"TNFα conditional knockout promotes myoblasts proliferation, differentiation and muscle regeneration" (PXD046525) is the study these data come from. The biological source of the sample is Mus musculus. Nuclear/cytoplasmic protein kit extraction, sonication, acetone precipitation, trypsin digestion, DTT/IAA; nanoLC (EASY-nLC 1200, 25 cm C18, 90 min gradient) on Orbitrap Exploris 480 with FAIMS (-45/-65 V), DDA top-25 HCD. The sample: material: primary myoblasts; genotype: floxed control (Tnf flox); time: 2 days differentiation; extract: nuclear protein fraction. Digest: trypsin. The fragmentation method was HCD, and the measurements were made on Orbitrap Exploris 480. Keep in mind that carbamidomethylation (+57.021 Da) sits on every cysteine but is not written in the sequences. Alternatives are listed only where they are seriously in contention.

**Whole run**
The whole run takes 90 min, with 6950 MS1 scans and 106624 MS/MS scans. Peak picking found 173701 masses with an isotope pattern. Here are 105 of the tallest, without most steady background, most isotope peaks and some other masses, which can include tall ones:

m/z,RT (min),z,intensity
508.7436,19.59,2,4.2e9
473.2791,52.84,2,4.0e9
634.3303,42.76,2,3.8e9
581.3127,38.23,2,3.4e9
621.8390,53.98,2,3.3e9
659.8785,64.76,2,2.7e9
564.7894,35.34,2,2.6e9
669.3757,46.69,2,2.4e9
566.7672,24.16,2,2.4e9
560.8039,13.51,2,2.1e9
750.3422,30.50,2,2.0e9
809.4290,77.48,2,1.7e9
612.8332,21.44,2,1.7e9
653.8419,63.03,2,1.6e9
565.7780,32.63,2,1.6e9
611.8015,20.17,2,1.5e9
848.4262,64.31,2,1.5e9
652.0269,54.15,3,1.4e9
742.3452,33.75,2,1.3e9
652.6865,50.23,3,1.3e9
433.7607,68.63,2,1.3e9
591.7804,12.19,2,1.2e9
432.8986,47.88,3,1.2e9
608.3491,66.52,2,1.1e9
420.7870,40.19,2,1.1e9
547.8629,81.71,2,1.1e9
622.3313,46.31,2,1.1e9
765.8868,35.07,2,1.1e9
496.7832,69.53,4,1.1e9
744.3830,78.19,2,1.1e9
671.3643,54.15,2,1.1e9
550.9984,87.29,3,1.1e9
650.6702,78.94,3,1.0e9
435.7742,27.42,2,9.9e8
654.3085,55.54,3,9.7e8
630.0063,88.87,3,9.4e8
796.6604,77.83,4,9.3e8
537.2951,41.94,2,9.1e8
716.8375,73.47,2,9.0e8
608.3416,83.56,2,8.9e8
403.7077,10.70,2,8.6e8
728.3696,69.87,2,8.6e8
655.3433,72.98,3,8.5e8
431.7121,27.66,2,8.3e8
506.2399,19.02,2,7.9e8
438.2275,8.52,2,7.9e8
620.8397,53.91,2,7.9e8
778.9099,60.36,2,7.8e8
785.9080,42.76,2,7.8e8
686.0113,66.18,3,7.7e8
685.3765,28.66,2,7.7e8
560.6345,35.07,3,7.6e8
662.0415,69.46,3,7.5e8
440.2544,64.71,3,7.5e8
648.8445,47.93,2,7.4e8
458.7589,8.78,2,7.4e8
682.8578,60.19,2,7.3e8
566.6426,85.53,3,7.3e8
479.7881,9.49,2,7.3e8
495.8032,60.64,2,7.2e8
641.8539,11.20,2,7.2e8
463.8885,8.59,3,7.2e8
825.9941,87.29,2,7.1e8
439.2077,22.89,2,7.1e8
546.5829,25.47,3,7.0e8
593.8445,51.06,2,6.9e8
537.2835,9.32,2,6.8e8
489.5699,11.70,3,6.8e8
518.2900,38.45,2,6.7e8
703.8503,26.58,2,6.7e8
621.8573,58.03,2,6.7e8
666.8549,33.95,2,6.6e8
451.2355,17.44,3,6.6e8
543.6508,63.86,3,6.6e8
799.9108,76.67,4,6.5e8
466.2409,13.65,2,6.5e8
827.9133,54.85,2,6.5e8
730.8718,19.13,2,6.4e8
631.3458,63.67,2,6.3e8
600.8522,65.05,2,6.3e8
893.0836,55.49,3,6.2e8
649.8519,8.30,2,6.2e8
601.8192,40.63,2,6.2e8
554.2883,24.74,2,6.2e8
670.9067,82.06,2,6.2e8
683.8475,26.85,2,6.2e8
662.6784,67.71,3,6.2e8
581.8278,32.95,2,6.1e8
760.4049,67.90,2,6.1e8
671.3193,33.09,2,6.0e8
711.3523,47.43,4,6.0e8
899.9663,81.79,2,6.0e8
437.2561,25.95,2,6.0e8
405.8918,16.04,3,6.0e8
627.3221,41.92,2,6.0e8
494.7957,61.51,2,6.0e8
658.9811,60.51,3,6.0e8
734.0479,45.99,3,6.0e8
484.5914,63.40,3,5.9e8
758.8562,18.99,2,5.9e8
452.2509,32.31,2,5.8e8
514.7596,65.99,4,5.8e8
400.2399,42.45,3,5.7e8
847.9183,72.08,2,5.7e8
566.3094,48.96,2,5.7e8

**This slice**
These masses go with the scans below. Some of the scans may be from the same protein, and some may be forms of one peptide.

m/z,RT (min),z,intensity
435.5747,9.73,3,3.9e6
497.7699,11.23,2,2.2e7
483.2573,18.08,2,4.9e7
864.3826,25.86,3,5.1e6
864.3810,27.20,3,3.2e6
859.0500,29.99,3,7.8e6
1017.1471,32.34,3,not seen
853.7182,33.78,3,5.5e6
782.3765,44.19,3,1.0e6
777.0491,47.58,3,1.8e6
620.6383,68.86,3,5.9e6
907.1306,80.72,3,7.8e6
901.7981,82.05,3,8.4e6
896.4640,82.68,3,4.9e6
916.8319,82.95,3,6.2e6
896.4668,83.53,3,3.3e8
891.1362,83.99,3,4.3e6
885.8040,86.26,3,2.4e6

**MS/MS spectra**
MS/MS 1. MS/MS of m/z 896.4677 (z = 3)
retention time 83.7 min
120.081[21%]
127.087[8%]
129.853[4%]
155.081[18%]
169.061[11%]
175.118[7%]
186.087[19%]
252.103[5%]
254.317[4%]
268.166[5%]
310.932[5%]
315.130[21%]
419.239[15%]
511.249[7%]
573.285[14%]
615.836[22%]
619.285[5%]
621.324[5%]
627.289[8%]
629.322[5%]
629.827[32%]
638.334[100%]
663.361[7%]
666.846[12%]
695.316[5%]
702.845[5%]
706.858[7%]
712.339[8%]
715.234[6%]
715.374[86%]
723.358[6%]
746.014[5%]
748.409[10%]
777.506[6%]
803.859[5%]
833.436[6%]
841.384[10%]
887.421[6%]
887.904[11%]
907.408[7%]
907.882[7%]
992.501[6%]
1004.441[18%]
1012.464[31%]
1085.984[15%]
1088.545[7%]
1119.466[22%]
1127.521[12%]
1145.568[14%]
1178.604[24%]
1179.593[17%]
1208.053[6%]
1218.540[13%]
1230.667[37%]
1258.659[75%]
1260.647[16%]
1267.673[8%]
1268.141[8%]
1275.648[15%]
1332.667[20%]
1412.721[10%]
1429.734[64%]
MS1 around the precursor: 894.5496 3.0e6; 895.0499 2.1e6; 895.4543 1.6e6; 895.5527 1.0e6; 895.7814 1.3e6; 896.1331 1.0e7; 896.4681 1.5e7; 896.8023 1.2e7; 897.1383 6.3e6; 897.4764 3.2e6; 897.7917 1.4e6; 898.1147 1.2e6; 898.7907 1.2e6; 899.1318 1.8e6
Possible sequences:
1) GPPGRP[Oxidation]GLPGADGLPGPP[Oxidation]GTMLMLPFR [unlikely, 15%]
2) GPP[Oxidation]GRPGLPGADGLPGPP[Oxidation]GTMLMLPFR [unlikely, 15%]
3) another sequence or form [likely, 70%]
Interpreted peaks (best match):
immonium F 120.081
a2 127.087
b2 155.081
y1 175.118
int(GLP) 268.166
y3 419.239
int(PGADGL) 511.249
b13++ 573.285
b14-NH3++ 621.324
y11-H2O++ 629.322
b14++ 629.827
y11++ 638.334
y5 663.361
y12++ 666.846
b16++ 706.858
y13++ 715.374
b8 748.409
b12 1088.545
b13 1145.568
y10 1178.604
b14 1258.659
y11 1275.648
y12 1332.667
b16 1412.721
y13 1429.734

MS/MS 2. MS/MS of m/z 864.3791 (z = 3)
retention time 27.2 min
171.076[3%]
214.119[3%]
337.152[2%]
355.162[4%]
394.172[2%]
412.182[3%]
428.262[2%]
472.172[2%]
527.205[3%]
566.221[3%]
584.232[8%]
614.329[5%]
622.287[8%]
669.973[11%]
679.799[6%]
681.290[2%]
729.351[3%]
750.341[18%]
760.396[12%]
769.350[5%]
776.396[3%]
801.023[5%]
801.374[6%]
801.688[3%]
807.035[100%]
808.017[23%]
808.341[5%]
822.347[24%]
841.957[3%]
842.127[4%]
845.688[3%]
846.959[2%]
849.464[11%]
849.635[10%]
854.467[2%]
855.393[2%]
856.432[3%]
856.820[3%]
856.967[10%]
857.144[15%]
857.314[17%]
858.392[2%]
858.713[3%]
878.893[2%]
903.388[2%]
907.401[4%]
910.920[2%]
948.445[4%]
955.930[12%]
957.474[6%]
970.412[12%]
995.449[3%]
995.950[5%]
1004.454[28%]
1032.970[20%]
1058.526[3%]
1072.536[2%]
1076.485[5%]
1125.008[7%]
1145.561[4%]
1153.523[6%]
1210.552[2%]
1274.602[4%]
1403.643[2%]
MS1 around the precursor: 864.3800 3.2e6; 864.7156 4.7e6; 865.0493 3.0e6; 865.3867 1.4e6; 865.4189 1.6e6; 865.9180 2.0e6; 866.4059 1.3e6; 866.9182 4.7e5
Possible sequences:
1) GDP[Oxidation]GPSGPPGIP[Oxidation]GDDGERGDDGEVGPR [likely, 70%]
2) another sequence or form [unlikely, 30%]
Interpreted peaks:
int(P[Oxidation]GPS) 355.162
int(P[Oxidation]GPSG) 412.182
y4 428.262
b6 527.205
b7-H2O 566.221
b7 584.232
y6 614.329
y12++ 622.287
y13++ 679.799
b8 681.290
y7 729.351
y24+++ 769.350
y25+++ 807.035
y16++ 822.347
p-NH3+++ 858.713
y17++ 878.893
y18++ 907.401
b11 948.445
y19++ 955.930
y20-H2O++ 995.449
y20-NH3++ 995.950
y20++ 1004.454
y21++ 1032.970
y22++ 1076.485
y23++ 1125.008
y24++ 1153.523

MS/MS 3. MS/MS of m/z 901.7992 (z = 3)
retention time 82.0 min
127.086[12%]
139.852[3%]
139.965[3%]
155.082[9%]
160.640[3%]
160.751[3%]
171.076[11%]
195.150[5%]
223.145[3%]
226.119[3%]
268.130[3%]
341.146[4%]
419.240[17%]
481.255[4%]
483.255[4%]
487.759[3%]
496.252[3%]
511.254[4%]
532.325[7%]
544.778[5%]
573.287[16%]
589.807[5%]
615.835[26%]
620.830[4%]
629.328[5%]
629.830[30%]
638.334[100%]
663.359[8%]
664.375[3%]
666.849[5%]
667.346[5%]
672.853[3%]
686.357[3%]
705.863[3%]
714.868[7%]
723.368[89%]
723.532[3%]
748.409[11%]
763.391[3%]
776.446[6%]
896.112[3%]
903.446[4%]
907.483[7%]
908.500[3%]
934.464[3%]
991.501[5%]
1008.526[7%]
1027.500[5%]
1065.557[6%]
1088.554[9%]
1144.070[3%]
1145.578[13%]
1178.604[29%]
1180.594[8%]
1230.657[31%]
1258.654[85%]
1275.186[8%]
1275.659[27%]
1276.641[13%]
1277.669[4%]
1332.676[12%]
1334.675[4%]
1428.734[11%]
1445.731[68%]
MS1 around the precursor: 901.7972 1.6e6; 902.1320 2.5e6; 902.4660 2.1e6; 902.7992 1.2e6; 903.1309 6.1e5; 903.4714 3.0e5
Possible sequences:
1) GPP[Oxidation]GRPGLPGADGLP[Oxidation]GPP[Oxidation]GTMLMLPFR [likely, 65%]
2) another sequence or form [unlikely, 35%]
Interpreted peaks:
a2 127.086
b2 155.082
int(P[Oxidation]G) 171.076
int(PGA) 226.119
b3 268.130
int(PGAD) 341.146
y3 419.240
b5 481.255
int(PGADGL) 511.254
y4 532.325
b12++ 544.778
b13++ 573.287
y10++ 589.807
b14-H2O++ 620.830
y11-H2O++ 629.328
b14++ 629.830
y11++ 638.334
y5 663.359
y12++ 666.849
y12++ 13C 667.346
b15++ 686.357
b16-H2O++ 705.863
b16++ 714.868
y13++ 723.368
b8 748.409
b17++ 763.391
y6 776.446
p-NH3+++ 896.112
y7 907.483
y8-NH3 991.501
y8 1008.526
y9 1065.557
b12 1088.554
b13 1145.578
y10 1178.604
a14 1230.657
b14 1258.654
y11 1275.659
y12 1332.676
b16 1428.734
y13 1445.731

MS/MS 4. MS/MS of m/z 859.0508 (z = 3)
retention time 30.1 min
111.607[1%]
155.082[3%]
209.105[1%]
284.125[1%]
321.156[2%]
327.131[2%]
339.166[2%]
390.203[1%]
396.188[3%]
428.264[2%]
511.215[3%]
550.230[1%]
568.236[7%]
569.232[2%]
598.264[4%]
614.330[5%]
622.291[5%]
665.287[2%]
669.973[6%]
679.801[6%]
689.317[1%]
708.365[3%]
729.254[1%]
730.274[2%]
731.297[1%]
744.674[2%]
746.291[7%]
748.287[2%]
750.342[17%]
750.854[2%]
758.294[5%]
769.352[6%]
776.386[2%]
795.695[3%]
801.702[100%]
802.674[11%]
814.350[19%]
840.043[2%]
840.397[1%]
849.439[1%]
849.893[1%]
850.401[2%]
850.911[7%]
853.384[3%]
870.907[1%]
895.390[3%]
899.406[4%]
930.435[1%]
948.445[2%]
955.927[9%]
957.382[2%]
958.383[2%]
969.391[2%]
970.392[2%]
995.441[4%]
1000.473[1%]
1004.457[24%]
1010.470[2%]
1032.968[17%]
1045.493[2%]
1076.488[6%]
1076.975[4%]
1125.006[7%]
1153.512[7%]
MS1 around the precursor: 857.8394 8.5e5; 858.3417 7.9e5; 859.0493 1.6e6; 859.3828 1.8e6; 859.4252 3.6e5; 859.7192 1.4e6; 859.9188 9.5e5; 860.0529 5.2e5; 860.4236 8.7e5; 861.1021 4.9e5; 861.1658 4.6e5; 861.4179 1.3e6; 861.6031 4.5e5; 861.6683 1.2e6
Possible sequences:
1) GDPGPSGPP[Oxidation]GIPGDDGERGDDGEVGPR [probable, 90%]
Interpreted peaks:
b4 327.131
int(PGPS) 339.166
int(PGPSG) 396.188
y4 428.264
b6 511.215
b7-H2O 550.230
b7 568.236
y6 614.330
y12++ 622.291
b8 665.287
y13++ 679.801
y24+++ 769.352
y25+++ 801.702
y16++ 814.350
y26+++ 840.043
p-NH3+++ 853.384
y17++ 870.907
y18++ 899.406
b11-H2O 930.435
b11 948.445
y19++ 955.927
y20-H2O++ 995.441
y20++ 1004.457
y21++ 1032.968
b12 1045.493
y22++ 1076.488
y23++ 1125.006
y24++ 1153.512

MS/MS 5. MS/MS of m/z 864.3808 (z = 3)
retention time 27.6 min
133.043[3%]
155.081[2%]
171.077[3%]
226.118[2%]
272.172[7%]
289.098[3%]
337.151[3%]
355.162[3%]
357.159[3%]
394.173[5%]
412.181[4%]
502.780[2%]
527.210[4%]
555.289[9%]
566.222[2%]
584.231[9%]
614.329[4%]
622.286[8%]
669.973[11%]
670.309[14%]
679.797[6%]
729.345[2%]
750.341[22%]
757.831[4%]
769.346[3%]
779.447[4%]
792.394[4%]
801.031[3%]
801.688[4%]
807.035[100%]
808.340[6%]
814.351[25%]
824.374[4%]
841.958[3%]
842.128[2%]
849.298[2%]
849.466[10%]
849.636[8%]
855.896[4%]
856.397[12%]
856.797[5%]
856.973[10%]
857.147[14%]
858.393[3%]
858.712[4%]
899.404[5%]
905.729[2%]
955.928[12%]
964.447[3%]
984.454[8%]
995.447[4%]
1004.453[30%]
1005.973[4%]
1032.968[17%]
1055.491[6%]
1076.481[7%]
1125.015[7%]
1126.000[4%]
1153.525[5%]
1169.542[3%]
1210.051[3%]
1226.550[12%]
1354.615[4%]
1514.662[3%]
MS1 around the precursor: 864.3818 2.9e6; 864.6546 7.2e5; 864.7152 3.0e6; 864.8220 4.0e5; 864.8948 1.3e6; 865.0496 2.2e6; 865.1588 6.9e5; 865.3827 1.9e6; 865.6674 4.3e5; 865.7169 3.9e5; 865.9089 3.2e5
Compared with scan 4, the neutral mass is about 15.99 Da heavier. The peaks in common include scan 4's y18++, y19++, y20++, y21++, y22++, y23++, y24++ and y24+++. Shifted by that mass, divided by the ion's charge: that scan's b6 to 527.210, b7 to 584.231, b11 to 964.447, y25+++ to 807.035.
Possible sequences:
1) GDP[Oxidation]GPSGPP[Oxidation]GIPGDDGERGDDGEVGPR [probable, 85%]
2) another sequence or form [unlikely, 15%]
Interpreted peaks:
y2 272.172
int(P[Oxidation]GPS) 355.162
int(P[Oxidation]GPSG) 412.181
b6 527.210
b7-H2O 566.222
b7 584.231
y6 614.329
y12++ 622.286
y13++ 679.797
y7 729.345
y24+++ 769.346
y25+++ 807.035
y16++ 814.351
p-NH3+++ 858.712
y18++ 899.404
y19++ 955.928
b11 964.447
y20-H2O++ 995.447
y20++ 1004.453
y21++ 1032.968
y22++ 1076.481
y23++ 1125.015
y24++ 1153.525
y25++ 1210.051
y12-NH3 1226.550

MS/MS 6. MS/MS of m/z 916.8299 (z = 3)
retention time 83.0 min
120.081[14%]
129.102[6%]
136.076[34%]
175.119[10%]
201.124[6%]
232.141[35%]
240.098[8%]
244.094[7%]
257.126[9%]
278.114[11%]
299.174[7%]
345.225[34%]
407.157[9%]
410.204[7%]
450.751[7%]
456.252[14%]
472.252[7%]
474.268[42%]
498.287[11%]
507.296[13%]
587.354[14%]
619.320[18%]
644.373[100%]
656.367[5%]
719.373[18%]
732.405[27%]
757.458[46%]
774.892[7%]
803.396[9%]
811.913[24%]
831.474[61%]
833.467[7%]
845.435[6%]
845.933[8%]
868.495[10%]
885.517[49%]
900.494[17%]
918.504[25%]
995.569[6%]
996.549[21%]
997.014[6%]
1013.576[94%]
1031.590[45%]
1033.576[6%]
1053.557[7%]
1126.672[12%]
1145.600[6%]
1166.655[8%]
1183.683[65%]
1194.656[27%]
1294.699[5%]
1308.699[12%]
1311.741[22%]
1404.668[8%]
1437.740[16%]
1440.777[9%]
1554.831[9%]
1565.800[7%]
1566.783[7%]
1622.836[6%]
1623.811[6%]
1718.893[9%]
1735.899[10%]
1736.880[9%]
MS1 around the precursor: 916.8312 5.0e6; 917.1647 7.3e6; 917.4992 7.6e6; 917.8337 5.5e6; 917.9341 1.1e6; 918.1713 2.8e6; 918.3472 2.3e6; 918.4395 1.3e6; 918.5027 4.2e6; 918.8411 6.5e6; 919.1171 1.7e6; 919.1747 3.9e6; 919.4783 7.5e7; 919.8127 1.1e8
Possible sequences:
1) KGSQAFLVSIYNEQGIQQLGLELGR [confident, 99%]
Interpreted peaks:
immonium F 120.081
immonium Y 136.076
y1 175.119
int(SI) 201.124
y2 232.141
int(NE) 244.094
int(QQ) 257.126
int(YN) 278.114
int(QGI) 299.174
y3 345.225
int(YNE) 407.157
b9-H2O++ 450.751
b5 472.252
y4 474.268
y9-H2O++ 498.287
y9++ 507.296
y5 587.354
b6 619.320
y6 644.373
y12++ 656.367
b13++ 719.373
b7 732.405
y7 757.458
b14-NH3++ 774.892
b15-NH3++ 803.396
b15++ 811.913
b8 831.474
y8-NH3 868.495
y8 885.517
b9-H2O 900.494
b9 918.504
y9-H2O 995.569
y9-NH3 996.549
y9 1013.576
b10 1031.590
y11-NH3 1166.655
y11 1183.683
b11 1194.656
b12 1308.699
y12 1311.741
b13 1437.740
y13 1440.777
y14 1554.831
b14 1565.800
b16-NH3 1718.893
b16 1735.899

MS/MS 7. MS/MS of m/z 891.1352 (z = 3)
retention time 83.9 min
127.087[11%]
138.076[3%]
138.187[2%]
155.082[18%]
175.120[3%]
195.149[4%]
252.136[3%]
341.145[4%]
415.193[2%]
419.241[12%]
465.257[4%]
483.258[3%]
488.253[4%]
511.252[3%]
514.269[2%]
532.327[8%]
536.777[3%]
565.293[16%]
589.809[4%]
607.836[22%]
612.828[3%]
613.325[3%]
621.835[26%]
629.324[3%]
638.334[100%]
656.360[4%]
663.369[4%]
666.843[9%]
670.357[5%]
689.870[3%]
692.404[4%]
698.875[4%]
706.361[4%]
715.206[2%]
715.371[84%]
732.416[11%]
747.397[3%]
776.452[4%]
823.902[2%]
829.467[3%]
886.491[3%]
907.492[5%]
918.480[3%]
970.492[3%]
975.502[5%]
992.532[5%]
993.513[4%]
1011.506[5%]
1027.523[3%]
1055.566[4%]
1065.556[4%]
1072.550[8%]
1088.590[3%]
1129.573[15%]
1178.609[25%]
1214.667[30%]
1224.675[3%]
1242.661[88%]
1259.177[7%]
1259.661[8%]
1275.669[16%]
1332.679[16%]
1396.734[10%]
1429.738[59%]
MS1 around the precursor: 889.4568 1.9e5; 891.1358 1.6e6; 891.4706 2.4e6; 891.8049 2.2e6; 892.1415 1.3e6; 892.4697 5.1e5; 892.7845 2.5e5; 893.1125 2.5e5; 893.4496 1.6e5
Possible sequences:
1) GPPGRPGLPGADGLPGPP[Oxidation]GTMLMLPFR [likely, 70%]
2) GPPGRPGLPGADGLPGPPGTM[Oxidation]LMLPFR [unlikely, 30%]
Interpreted peaks (best match):
a2 127.087
b2 155.082
y1 175.120
b3 252.136
int(PGAD) 341.145
y3 419.241
b5 465.257
int(PGADGL) 511.252
y4 532.327
b12++ 536.777
b13++ 565.293
y10++ 589.809
b14-H2O++ 612.828
b14-NH3++ 613.325
b14++ 621.835
y11-H2O++ 629.324
y11++ 638.334
y5 663.369
y12++ 666.843
b15++ 670.357
b16-H2O++ 689.870
b16++ 698.875
y13-H2O++ 706.361
y13++ 715.371
b8 732.416
b17++ 747.397
y6 776.452
b9 829.467
b10 886.491
y7 907.492
y19++ 970.492
y9 1065.556
b12 1072.550
b13 1129.573
y10 1178.609
a14 1214.667
b14 1242.661
y25++ 1259.177
y11 1275.669
y12 1332.679
b16 1396.734
y13 1429.738

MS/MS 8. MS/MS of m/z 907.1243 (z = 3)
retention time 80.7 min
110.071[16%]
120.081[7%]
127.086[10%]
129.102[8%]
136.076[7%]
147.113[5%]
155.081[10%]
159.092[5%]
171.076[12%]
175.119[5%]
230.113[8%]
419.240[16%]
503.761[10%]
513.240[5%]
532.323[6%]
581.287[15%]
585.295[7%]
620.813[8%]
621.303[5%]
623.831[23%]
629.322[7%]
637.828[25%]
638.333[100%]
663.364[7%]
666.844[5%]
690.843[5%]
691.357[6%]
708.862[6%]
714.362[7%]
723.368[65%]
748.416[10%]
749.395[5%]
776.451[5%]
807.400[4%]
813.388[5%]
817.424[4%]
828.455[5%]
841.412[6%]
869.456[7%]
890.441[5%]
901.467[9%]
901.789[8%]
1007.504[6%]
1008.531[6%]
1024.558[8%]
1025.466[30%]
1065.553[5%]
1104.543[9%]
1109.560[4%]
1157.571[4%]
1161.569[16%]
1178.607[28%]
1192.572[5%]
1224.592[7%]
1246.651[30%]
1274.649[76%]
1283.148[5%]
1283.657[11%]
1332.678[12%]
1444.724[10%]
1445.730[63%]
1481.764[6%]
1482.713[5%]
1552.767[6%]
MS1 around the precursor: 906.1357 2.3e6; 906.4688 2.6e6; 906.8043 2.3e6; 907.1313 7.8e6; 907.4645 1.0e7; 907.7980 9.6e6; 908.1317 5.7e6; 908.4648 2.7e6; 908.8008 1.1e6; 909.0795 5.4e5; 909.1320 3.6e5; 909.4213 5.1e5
Possible sequences:
1) GPP[Oxidation]GRPGLP[Oxidation]GADGLP[Oxidation]GPP[Oxidation]GTMLMLPFR [unlikely, 20%]
2) GPPGRP[Oxidation]GLP[Oxidation]GADGLP[Oxidation]GPP[Oxidation]GTMLMLPFR [unlikely, 20%]
3) another sequence or form [possible, 60%]
Interpreted peaks (best match):
immonium F 120.081
a2 127.086
b2 155.081
int(P[Oxidation]G) 171.076
y1 175.119
y3 419.240
y4 532.323
b13++ 581.287
b14-NH3++ 629.322
b14++ 637.828
y11++ 638.333
y5 663.364
y12++ 666.844
y13++ 723.368
b8 748.416
y6 776.451
y8 1008.531
y9 1065.553
b12 1104.543
b13 1161.569
y10 1178.607
a14 1246.651
b14 1274.649
y25++ 1283.148
y25++ 13C 1283.657
y12 1332.678
b16 1444.724
y13 1445.730

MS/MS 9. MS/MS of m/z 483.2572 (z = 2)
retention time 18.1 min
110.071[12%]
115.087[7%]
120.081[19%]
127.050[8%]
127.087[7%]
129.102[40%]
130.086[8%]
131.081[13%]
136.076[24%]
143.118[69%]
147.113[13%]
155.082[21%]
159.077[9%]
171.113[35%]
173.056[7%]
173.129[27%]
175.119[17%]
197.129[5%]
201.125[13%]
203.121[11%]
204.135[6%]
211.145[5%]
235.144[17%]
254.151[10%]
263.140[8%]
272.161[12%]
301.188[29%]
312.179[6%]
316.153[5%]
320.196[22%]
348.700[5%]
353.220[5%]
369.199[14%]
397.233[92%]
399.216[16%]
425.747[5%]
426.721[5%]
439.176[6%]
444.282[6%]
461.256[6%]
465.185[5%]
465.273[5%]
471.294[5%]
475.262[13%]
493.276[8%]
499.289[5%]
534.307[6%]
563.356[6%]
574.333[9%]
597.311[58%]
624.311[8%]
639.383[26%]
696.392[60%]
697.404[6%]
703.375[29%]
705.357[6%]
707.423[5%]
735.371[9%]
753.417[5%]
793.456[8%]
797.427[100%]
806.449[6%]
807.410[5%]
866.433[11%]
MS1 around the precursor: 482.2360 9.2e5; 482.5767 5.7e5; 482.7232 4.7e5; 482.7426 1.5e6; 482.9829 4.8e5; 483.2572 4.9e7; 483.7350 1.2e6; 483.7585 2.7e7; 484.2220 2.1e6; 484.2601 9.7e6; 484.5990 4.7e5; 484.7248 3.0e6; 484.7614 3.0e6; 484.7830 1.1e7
Possible sequences:
1) GDPGPAGLPGK [confident, 99%]
Interpreted peaks:
y1-H2O 129.102
y1-NH3 130.086
y1 147.113
b2 173.056
y2 204.135
y3 301.188
y7++ 320.196
y9++ 397.233
y5 471.294
int(PGPAGL) 493.276
y7 639.383
y9 793.456

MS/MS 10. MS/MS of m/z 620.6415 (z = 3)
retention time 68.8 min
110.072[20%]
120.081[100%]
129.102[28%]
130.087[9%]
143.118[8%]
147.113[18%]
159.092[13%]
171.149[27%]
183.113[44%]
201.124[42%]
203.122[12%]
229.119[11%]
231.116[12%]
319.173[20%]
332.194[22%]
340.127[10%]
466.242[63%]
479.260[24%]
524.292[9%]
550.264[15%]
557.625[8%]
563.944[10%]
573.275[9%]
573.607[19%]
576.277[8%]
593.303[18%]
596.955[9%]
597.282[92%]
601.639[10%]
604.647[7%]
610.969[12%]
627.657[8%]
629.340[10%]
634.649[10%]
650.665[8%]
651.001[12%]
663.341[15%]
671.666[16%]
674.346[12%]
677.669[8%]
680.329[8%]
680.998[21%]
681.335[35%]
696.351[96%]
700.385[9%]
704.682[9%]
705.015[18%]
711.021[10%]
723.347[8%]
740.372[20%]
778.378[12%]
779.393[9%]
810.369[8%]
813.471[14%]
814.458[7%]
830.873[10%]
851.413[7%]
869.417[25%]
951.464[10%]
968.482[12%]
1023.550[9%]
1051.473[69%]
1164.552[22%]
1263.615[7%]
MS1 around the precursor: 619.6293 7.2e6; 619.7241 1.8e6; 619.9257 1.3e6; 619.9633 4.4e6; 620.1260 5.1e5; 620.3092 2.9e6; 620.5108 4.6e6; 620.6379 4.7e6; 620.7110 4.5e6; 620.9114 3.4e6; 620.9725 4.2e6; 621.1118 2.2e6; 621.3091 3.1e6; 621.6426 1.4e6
Possible sequences:
1) SDHPIIDTN[Deamidated]GIVMFGSR [probable, 95%]
Interpreted peaks:
immonium H 110.072
immonium F 120.081
int(ID-CO) 201.124
int(VM-CO) 203.122
int(ID) 229.119
int(VM) 231.116
y3 319.173
b3 340.127
y4 466.242
b5 550.264
y5 597.282
b6 663.341
y6 696.351
b7 778.378
b10 1051.473
b11 1164.552
b12 1263.615

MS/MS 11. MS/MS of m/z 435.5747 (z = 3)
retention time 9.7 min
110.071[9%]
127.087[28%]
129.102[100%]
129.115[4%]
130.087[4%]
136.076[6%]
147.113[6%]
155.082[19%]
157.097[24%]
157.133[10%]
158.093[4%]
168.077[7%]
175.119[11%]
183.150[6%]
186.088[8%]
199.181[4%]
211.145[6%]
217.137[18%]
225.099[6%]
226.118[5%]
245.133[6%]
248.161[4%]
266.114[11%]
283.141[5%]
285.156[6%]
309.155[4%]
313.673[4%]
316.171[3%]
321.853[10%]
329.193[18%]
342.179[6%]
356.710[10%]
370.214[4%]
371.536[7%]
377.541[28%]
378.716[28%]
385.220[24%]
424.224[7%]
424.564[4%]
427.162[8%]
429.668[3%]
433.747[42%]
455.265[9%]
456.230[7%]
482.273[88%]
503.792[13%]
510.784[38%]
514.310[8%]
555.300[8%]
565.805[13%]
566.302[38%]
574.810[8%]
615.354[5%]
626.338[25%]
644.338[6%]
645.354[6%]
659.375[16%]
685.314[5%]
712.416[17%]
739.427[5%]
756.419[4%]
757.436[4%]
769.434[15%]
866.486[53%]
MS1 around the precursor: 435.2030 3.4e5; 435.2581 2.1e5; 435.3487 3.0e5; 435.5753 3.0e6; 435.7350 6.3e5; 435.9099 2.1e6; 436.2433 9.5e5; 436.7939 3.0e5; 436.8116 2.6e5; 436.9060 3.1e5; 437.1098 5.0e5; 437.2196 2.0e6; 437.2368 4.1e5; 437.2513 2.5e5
Possible sequences:
1) GVQGPPGPTGKPGR [confident, 99%]
Interpreted peaks:
int(GP-CO) 127.087
a2 129.102
immonium R 129.115
int(GP) 155.082
b2 157.097
y1-NH3 158.093
y1 175.119
int(QG) 186.088
int(QGP) 283.141
b3 285.156
int(GPPG) 309.155
y3 329.193
b4 342.179
y7++ 356.710
y8++ 385.220
y9++ 433.747
y10++ 482.273
y11++ 510.784
y5 514.310
b13++ 565.805
y12-NH3++ 566.302
y12++ 574.810
y6 615.354
y7 712.416
y8 769.434
y9 866.486

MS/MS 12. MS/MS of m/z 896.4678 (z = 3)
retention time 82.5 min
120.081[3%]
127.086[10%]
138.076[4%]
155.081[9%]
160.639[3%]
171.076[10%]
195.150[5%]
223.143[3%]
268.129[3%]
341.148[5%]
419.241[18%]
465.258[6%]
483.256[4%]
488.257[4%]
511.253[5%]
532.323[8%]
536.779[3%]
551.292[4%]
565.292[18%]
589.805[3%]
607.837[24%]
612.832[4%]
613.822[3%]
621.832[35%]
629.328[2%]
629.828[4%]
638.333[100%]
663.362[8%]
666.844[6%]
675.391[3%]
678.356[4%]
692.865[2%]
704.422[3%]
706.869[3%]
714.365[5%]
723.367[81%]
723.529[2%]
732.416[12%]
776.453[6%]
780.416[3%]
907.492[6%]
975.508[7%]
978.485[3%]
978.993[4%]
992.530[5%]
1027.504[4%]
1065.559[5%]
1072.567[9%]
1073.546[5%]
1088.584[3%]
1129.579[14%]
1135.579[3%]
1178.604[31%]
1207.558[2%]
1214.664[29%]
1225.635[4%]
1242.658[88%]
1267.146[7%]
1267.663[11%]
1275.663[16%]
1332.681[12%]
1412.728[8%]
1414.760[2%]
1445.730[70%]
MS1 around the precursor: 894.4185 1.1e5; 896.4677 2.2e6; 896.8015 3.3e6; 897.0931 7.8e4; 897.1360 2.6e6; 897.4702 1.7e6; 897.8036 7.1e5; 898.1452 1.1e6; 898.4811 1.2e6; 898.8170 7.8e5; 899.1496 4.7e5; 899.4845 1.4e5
Possible sequences:
1) GPPGRPGLPGADGLP[Oxidation]GPP[Oxidation]GTMLMLPFR [likely, 70%]
2) GPPGRPGLPGADGLP[Oxidation]GPPGTM[Oxidation]LMLPFR [unlikely, 25%]
Interpreted peaks (best match):
immonium F 120.081
a2 127.086
b2 155.081
int(P[Oxidation]G) 171.076
int(P[Oxidation]GP) 268.129
int(PGAD) 341.148
y3 419.241
b5 465.258
int(PGADGL) 511.253
y4 532.323
b12++ 536.779
b13++ 565.292
y10++ 589.805
b14-H2O++ 612.832
b14++ 621.832
y11-H2O++ 629.328
y11-H2O++ 13C 629.828
y11++ 638.333
y5 663.362
y12++ 666.844
b15++ 678.356
a8 704.422
b16++ 706.869
y13-H2O++ 714.365
y13++ 723.367
b8 732.416
y6 776.453
y7 907.492
y19++ 978.485
y19++ 13C 978.993
y9 1065.559
b13 1129.579
y10 1178.604
a14 1214.664
b14-NH3 1225.635
b14 1242.658
y25++ 1267.146
y11 1275.663
y12 1332.681
b16 1412.728
y13 1445.730

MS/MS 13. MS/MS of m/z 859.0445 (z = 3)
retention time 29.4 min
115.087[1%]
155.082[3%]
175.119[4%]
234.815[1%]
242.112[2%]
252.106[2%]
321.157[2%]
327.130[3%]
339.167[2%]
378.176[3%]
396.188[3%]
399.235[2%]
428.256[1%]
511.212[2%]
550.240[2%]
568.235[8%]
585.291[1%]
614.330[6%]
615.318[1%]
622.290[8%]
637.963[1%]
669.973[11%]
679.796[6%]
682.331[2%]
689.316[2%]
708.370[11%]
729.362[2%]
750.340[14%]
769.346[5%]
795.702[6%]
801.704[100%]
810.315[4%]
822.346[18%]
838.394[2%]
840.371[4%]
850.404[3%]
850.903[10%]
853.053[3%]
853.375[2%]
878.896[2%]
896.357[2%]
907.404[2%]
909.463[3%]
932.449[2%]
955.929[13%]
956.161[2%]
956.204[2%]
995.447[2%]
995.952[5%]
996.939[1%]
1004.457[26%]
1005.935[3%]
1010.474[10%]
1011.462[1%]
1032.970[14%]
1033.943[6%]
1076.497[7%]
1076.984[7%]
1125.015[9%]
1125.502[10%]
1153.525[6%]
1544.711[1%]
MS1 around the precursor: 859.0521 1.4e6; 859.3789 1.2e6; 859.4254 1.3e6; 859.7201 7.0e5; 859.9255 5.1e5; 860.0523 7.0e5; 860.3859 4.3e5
Possible sequences:
1) GDPGPSGPPGIP[Oxidation]GDDGERGDDGEVGPR [possible, 40%]
2) another sequence or form [possible, 60%]
Interpreted peaks:
y1 175.119
a3 242.112
b4 327.130
int(PGPS) 339.167
int(PGPSG) 396.188
y4 428.256
b6 511.212
b7 568.235
y6 614.330
y12++ 622.290
y13++ 679.796
y7 729.362
y24+++ 769.346
y25+++ 801.704
y16++ 822.346
p-H2O+++ 853.053
p-NH3+++ 853.375
y17++ 878.896
y18++ 907.404
b11 932.449
y19++ 955.929
y20-H2O++ 995.447
y20-NH3++ 995.952
y20++ 1004.457
y21++ 1032.970
y22++ 1076.497
y23++ 1125.015
y24++ 1153.525

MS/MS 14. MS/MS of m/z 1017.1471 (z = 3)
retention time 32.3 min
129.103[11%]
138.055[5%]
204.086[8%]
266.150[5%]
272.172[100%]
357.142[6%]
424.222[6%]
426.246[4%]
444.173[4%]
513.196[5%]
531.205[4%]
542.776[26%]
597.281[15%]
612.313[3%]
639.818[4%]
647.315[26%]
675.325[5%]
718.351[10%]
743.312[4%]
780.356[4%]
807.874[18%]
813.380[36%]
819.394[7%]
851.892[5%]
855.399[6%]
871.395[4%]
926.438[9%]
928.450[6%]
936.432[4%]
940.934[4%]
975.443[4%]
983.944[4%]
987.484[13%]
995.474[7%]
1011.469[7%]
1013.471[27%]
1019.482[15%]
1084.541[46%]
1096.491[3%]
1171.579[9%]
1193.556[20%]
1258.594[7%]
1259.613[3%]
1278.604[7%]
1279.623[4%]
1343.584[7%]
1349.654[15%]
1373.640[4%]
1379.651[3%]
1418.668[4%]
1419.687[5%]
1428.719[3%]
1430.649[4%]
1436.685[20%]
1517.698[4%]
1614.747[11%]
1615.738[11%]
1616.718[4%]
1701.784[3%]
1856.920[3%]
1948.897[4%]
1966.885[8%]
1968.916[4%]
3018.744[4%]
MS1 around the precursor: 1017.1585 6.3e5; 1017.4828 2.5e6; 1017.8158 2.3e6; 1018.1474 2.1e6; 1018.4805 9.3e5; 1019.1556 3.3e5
Possible sequences:
1) GDKGEQGPPGPTGPQGPIGQPGPSGADGEPGPR with an M+1 precursor [unlikely, 20%]
2) GDKGEQGPPGPTGPQGPIGQ[Deamidated]PGPSGADGEPGPR [unlikely, 15%]
3) GDKGEQGPPGPTGPQ[Deamidated]GPIGQPGPSGADGEPGPR [unlikely, 15%]
4) another sequence or form [possible, 50%]
Interpreted peaks (best match):
y2 272.172
y4 426.246
y13++ 597.281
y6 612.313
y9 855.399
b20++ 928.450
y13 1193.556

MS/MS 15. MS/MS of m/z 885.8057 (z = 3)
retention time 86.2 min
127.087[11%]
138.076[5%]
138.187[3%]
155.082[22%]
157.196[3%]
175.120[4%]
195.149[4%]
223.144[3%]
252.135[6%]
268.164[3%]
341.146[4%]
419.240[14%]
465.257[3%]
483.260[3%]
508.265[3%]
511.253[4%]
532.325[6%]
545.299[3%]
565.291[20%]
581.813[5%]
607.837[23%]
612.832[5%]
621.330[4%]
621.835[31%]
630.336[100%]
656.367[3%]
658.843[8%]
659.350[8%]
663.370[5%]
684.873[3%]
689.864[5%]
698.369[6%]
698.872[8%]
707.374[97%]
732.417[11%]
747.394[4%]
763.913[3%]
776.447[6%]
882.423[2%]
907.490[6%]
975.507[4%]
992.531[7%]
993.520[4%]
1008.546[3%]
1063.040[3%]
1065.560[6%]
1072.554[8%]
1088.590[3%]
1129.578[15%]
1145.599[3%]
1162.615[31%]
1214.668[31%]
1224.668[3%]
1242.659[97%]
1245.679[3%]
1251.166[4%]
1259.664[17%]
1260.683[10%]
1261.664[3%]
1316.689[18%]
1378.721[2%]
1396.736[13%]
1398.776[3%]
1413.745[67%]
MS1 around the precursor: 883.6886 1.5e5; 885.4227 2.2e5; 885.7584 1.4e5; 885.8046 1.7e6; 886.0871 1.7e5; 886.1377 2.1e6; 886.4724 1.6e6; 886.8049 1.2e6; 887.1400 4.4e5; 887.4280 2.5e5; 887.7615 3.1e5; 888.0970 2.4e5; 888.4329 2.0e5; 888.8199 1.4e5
Possible sequences:
1) GPPGRPGLPGADGLPGPPGTMLMLPFR [confident, 99%]
Interpreted peaks:
a2 127.087
b2 155.082
y1 175.120
b3 252.135
int(PGL) 268.164
int(PGAD) 341.146
y3 419.240
b5 465.257
int(PGADGL) 511.253
y4 532.325
b13++ 565.291
y10++ 581.813
b14-H2O++ 612.832
y11-H2O++ 621.330
b14++ 621.835
y11++ 630.336
y12++ 658.843
y12++ 13C 659.350
y5 663.370
b16-H2O++ 689.864
y13-H2O++ 698.369
b16++ 698.872
y13++ 707.374
b8 732.417
b17++ 747.394
y14++ 763.913
y6 776.447
y7 907.490
y8 1008.546
y9 1065.560
b12 1072.554
b13 1129.578
y10 1162.615
a14 1214.668
b14 1242.659
y25++ 1251.166
y11 1259.664
y12 1316.689
b16-H2O 1378.721
b16 1396.736
y13 1413.745

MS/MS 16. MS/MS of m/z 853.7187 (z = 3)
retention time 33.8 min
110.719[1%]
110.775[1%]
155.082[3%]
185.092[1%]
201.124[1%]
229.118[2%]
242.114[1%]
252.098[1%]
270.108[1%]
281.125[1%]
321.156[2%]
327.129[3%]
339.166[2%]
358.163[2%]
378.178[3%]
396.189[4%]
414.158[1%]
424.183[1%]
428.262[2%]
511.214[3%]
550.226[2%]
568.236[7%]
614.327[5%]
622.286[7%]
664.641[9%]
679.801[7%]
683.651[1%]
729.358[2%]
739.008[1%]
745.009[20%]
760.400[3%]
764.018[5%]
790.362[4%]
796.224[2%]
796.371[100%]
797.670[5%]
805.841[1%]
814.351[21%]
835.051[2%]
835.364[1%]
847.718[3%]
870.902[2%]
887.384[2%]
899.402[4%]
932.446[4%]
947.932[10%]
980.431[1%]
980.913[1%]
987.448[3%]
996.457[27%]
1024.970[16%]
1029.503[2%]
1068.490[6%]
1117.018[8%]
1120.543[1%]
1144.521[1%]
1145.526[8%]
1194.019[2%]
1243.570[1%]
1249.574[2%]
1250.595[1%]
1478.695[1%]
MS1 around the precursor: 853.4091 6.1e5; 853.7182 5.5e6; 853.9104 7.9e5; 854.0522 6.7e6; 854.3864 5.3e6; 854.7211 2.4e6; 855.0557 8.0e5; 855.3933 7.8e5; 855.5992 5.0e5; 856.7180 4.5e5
Relative to scan 4, the neutral mass is about 16.00 Da lighter. The peaks in common include scan 4's b7, y4, y6, y12++, y13++, y16++, y17++ and y18++. Shifted by that mass, divided by the ion's charge: scan 4's b11 to 932.446, b12 to 1029.503, y19++ to 947.932, y20++ to 996.457, y21++ to 1024.970.
Possible sequences:
1) GDPGPSGPPGIPGDDGERGDDGEVGPR [confident, 98%]
Interpreted peaks:
int(PG) 155.082
int(PS) 185.092
int(EV-CO) 201.124
int(EV) 229.118
a3 242.114
b3-H2O 252.098
b3 270.108
b4 327.129
int(PGPS) 339.166
a5 396.189
b5 424.183
y4 428.262
b6 511.214
b7-H2O 550.226
b7 568.236
y6 614.327
y12++ 622.286
y13++ 679.801
y7 729.358
y24+++ 764.018
y25+++ 796.371
y16-NH3++ 805.841
y16++ 814.351
p-H2O+++ 847.718
y17++ 870.902
y18++ 899.402
b11 932.446
y19++ 947.932
y20-H2O++ 987.448
y20++ 996.457
y21++ 1024.970
b12 1029.503
y22++ 1068.490
y23++ 1117.018
y24++ 1145.526
y12 1243.570

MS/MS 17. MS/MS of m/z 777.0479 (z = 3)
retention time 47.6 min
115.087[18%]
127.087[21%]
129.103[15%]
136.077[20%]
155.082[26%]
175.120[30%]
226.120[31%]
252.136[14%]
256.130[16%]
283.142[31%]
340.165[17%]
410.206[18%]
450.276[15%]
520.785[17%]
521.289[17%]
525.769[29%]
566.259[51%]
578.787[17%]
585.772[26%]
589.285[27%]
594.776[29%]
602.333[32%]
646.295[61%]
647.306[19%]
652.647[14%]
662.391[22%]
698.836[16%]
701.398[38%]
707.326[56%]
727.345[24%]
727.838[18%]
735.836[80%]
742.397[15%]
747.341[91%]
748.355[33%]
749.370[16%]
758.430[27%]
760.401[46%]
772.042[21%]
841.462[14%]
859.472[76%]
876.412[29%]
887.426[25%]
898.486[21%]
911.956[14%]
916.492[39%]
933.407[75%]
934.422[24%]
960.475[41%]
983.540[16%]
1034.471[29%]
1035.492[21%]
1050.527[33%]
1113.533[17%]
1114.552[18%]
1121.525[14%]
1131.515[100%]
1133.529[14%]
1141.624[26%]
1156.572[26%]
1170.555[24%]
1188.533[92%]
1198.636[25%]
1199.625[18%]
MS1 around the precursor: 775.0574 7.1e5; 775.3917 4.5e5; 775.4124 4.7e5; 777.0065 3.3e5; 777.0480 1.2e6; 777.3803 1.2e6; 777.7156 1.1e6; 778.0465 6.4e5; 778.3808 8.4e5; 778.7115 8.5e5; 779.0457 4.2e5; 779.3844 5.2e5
Possible sequences:
1) TGPPGPPGVVGPQGPTGETGPMGER [confident, 99%]
Interpreted peaks:
int(GP-CO) 127.087
int(GP) 155.082
y1 175.120
int(PQ) 226.120
int(GPP) 252.136
b3 256.130
int(GPQ) 283.142
int(GPQG) 340.165
b5 410.206
int(PPGVV) 450.276
y11++ 566.259
y12-H2O++ 585.772
y5 589.285
y12++ 594.776
y6 646.295
y14++ 707.326
y15++ 735.836
b9-H2O 742.397
y7 747.341
b9 760.401
b10-H2O 841.462
b10 859.472
b11-H2O 898.486
y19++ 911.956
b11 916.492
y9 933.407
y20++ 960.475
y10 1034.471
y24++ 1114.552
y11 1131.515
y12 1188.533
b14 1198.636

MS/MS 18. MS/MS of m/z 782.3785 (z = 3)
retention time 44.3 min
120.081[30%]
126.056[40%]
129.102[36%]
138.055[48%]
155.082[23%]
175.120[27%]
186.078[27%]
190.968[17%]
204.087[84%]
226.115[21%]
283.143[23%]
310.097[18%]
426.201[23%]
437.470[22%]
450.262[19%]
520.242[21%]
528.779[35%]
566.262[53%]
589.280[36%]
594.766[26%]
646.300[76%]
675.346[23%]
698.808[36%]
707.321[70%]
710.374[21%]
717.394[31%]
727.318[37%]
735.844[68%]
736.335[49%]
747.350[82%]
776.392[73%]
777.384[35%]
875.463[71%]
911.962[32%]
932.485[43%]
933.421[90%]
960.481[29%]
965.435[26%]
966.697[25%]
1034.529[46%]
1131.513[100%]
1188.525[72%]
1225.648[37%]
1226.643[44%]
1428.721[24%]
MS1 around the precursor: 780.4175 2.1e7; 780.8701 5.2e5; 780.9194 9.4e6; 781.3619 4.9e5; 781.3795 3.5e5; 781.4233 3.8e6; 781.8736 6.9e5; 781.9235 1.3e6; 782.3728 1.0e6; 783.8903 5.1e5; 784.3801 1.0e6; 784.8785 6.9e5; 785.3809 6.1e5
Possible sequences:
1) TGPP[Oxidation]GPPGVVGPQGPTGETGPMGER [unlikely, 35%]
2) another sequence or form [likely, 65%]
Interpreted peaks:
int(GP) 155.082
y1 175.120
int(GPQ) 283.143
b5 426.201
y11++ 566.262
y5 589.280
y12++ 594.766
y6 646.300
y14-NH3++ 698.808
y14++ 707.321
y15-NH3++ 727.318
y15++ 735.844
y7 747.350
b9 776.392
b10 875.463
b11 932.485
y9 933.421
y20++ 960.481
y11 1131.513
y12 1188.525

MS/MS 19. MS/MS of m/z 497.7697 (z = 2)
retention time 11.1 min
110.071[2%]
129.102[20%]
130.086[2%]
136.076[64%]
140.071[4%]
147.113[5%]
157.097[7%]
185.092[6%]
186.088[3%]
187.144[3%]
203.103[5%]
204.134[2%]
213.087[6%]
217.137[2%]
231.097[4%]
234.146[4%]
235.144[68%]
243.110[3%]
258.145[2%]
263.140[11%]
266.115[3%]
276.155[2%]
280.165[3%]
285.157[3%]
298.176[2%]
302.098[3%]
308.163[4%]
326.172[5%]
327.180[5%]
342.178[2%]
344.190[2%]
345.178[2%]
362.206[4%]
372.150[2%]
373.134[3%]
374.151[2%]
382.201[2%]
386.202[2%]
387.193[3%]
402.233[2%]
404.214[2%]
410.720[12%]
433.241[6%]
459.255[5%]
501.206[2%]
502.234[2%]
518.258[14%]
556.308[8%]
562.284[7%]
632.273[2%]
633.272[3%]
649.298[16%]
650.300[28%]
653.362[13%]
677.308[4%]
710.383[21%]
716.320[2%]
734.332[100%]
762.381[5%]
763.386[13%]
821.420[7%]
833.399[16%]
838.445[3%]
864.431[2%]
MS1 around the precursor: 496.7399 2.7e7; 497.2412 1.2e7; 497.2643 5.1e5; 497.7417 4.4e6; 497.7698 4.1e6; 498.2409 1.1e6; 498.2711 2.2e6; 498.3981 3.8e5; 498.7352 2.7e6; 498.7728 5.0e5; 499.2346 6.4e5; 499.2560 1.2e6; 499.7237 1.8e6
Against scan 11, the neutral mass is about 310.18 Da lighter. Recurring here: scan 11's b2, b3 and b4. Shifted by that mass, divided by the ion's charge: that scan's y5 to 204.134 (y2 here), y7 to 402.233 (y4 here), y8 to 459.255 (y5 here), y9 to 556.308 (y6 here), y10++ to 327.180 (y7++ here).
Possible sequences:
1) GVQGPPGPTGK [confident, 99%]
Interpreted peaks:
a2 129.102
y1-NH3 130.086
y1 147.113
b2 157.097
y2 204.134
b3 285.157
y7++ 327.180
b4 342.178
y4 402.233
y9-H2O++ 410.720
y5 459.255
y6 556.308
y7 653.362
y8 710.383
y9-NH3 821.420
y9 838.445

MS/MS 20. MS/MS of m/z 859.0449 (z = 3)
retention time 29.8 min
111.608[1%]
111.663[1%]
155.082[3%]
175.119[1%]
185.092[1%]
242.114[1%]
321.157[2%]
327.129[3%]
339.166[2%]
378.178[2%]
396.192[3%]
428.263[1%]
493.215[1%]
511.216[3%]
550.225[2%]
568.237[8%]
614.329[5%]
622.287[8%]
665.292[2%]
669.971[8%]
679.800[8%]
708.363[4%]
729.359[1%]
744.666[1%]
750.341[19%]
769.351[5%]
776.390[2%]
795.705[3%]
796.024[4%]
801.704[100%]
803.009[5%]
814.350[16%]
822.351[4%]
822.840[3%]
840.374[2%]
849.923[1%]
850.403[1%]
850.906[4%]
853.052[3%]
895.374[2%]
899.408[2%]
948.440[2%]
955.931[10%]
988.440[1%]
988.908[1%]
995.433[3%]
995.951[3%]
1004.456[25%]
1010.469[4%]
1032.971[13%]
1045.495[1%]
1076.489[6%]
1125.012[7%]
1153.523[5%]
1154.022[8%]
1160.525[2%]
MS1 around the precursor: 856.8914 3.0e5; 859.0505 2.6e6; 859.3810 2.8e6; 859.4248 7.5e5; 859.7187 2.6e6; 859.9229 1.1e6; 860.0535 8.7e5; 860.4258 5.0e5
Possible sequences:
1) GDPGPSGPP[Oxidation]GIPGDDGERGDDGEVGPR [possible, 40%]
2) another sequence or form [possible, 60%]
Interpreted peaks:
int(PG) 155.082
y1 175.119
int(PS) 185.092
a3 242.114
b4 327.129
int(PGPS) 339.166
int(PGPSG) 396.192
y4 428.263
b6 511.216
b7-H2O 550.225
b7 568.237
y6 614.329
y12++ 622.287
b8 665.292
y13++ 679.800
y7 729.359
y24+++ 769.351
y25+++ 801.704
y16++ 814.350
p-H2O+++ 853.052
y18++ 899.408
b11 948.440
y19++ 955.931
y20-NH3++ 995.951
y20++ 1004.456
y21++ 1032.971
b12 1045.495
y22++ 1076.489
y23++ 1125.012
y24++ 1153.523
y24++ 13C 1154.022

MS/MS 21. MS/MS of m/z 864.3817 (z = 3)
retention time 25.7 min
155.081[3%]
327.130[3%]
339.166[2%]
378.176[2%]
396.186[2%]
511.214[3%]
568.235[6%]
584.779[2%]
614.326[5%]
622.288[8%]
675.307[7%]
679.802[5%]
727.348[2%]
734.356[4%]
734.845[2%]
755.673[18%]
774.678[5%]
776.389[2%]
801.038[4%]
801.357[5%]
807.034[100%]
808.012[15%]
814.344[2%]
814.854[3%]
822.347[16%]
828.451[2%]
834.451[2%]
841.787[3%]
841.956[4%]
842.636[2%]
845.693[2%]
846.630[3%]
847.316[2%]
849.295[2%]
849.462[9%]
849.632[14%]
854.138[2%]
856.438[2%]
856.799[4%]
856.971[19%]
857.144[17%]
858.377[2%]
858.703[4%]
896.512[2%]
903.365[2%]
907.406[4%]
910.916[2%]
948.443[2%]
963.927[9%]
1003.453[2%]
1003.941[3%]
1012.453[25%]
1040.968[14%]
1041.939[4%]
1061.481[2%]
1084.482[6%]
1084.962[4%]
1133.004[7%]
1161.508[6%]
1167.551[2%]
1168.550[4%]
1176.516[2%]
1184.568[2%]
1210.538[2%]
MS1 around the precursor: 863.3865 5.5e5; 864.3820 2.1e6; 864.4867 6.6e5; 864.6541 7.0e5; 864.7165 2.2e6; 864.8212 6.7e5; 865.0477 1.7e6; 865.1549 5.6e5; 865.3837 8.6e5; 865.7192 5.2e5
Possible sequences:
1) GDPGPSGPP[Oxidation]GIP[Oxidation]GDDGERGDDGEVGPR [possible, 40%]
2) another sequence or form [possible, 60%]
Interpreted peaks:
b4 327.130
int(PGPS) 339.166
int(PGPSG) 396.186
b6 511.214
b7 568.235
y11-H2O++ 584.779
y6 614.326
y12++ 622.288
y13++ 679.802
y24+++ 774.678
y25+++ 807.034
y16++ 822.347
p-H2O+++ 858.377
p-NH3+++ 858.703
y18++ 907.406
b11 948.443
y19++ 963.927
y20-H2O++ 1003.453
y20-NH3++ 1003.941
y20++ 1012.453
y21++ 1040.968
b12 1061.481
y22++ 1084.482
y23++ 1133.004
y24++ 1161.508

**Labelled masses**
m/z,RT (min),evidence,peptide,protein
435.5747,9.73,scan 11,GVQGPPGPTGKPGR,Col5a1
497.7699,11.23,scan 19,GVQGPPGPTGK,Col5a1 (or a close relative)
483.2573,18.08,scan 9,GDPGPAGLPGK,Col5a1
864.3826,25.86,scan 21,GDPGPSGPP[Oxidation]GIP[Oxidation]GDDGERGDDGEVGPR (only a guess),"Col5a1, if the peptide is right"
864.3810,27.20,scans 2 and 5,GDP[Oxidation]GPSGPP[Oxidation]GIPGDDGERGDDGEVGPR,Col5a1
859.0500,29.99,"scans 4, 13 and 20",GDPGPSGPP[Oxidation]GIPGDDGERGDDGEVGPR,Col5a1
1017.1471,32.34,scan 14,GDKGEQGPPGPTGPQGPIGQPGPSGADGEPGPR with an M+1 precursor (only a guess),"Col5a1, if the peptide is right"
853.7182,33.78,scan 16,GDPGPSGPPGIPGDDGERGDDGEVGPR,Col5a1
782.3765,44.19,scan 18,TGPP[Oxidation]GPPGVVGPQGPTGETGPMGER (only a guess),"Col5a1, if the peptide is right"
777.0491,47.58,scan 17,TGPPGPPGVVGPQGPTGETGPMGER,Col5a1
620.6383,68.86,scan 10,SDHPIIDTN[Deamidated]GIVMFGSR,Col5a1
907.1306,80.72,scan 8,GPP[Oxidation]GRPGLP[Oxidation]GADGLP[Oxidation]GPP[Oxidation]GTMLMLPFR (only a guess),"Col5a1 (or a close relative), if the peptide is right"
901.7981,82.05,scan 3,GPP[Oxidation]GRPGLPGADGLP[Oxidation]GPP[Oxidation]GTMLMLPFR (uncertain),"Col5a1 (or a close relative), if the peptide is right"
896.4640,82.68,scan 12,GPPGRPGLPGADGLP[Oxidation]GPP[Oxidation]GTMLMLPFR (site uncertain),Col5a1 (or a close relative)
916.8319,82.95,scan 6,KGSQAFLVSIYNEQGIQQLGLELGR,Col5a1
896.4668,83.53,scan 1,GPPGRP[Oxidation]GLPGADGLPGPP[Oxidation]GTMLMLPFR (only a guess),"Col5a1 (or a close relative), if the peptide is right"
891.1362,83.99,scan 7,GPPGRPGLPGADGLPGPP[Oxidation]GTMLMLPFR (site uncertain),Col5a1 (or a close relative)
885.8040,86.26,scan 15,GPPGRPGLPGADGLPGPPGTMLMLPFR,Col5a1 (or a close relative)

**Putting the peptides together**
- Scans 4, 5, 6, 7, 9, 10, 11, 12, 15, 16, 17 and 19: 8 peptides of Collagen alpha-1(V) chain (Col5a1, O88207). These scans cover residues 110-134, 194-210, 499-525, 595-608, 646-672, 990-1014 and 1039-1049 of its 1838 residues. 2 of the peptides could also come from a close relative. Scans 1, 2, 3, 8, 13, 14, 18, 20 and 21 may belong here too.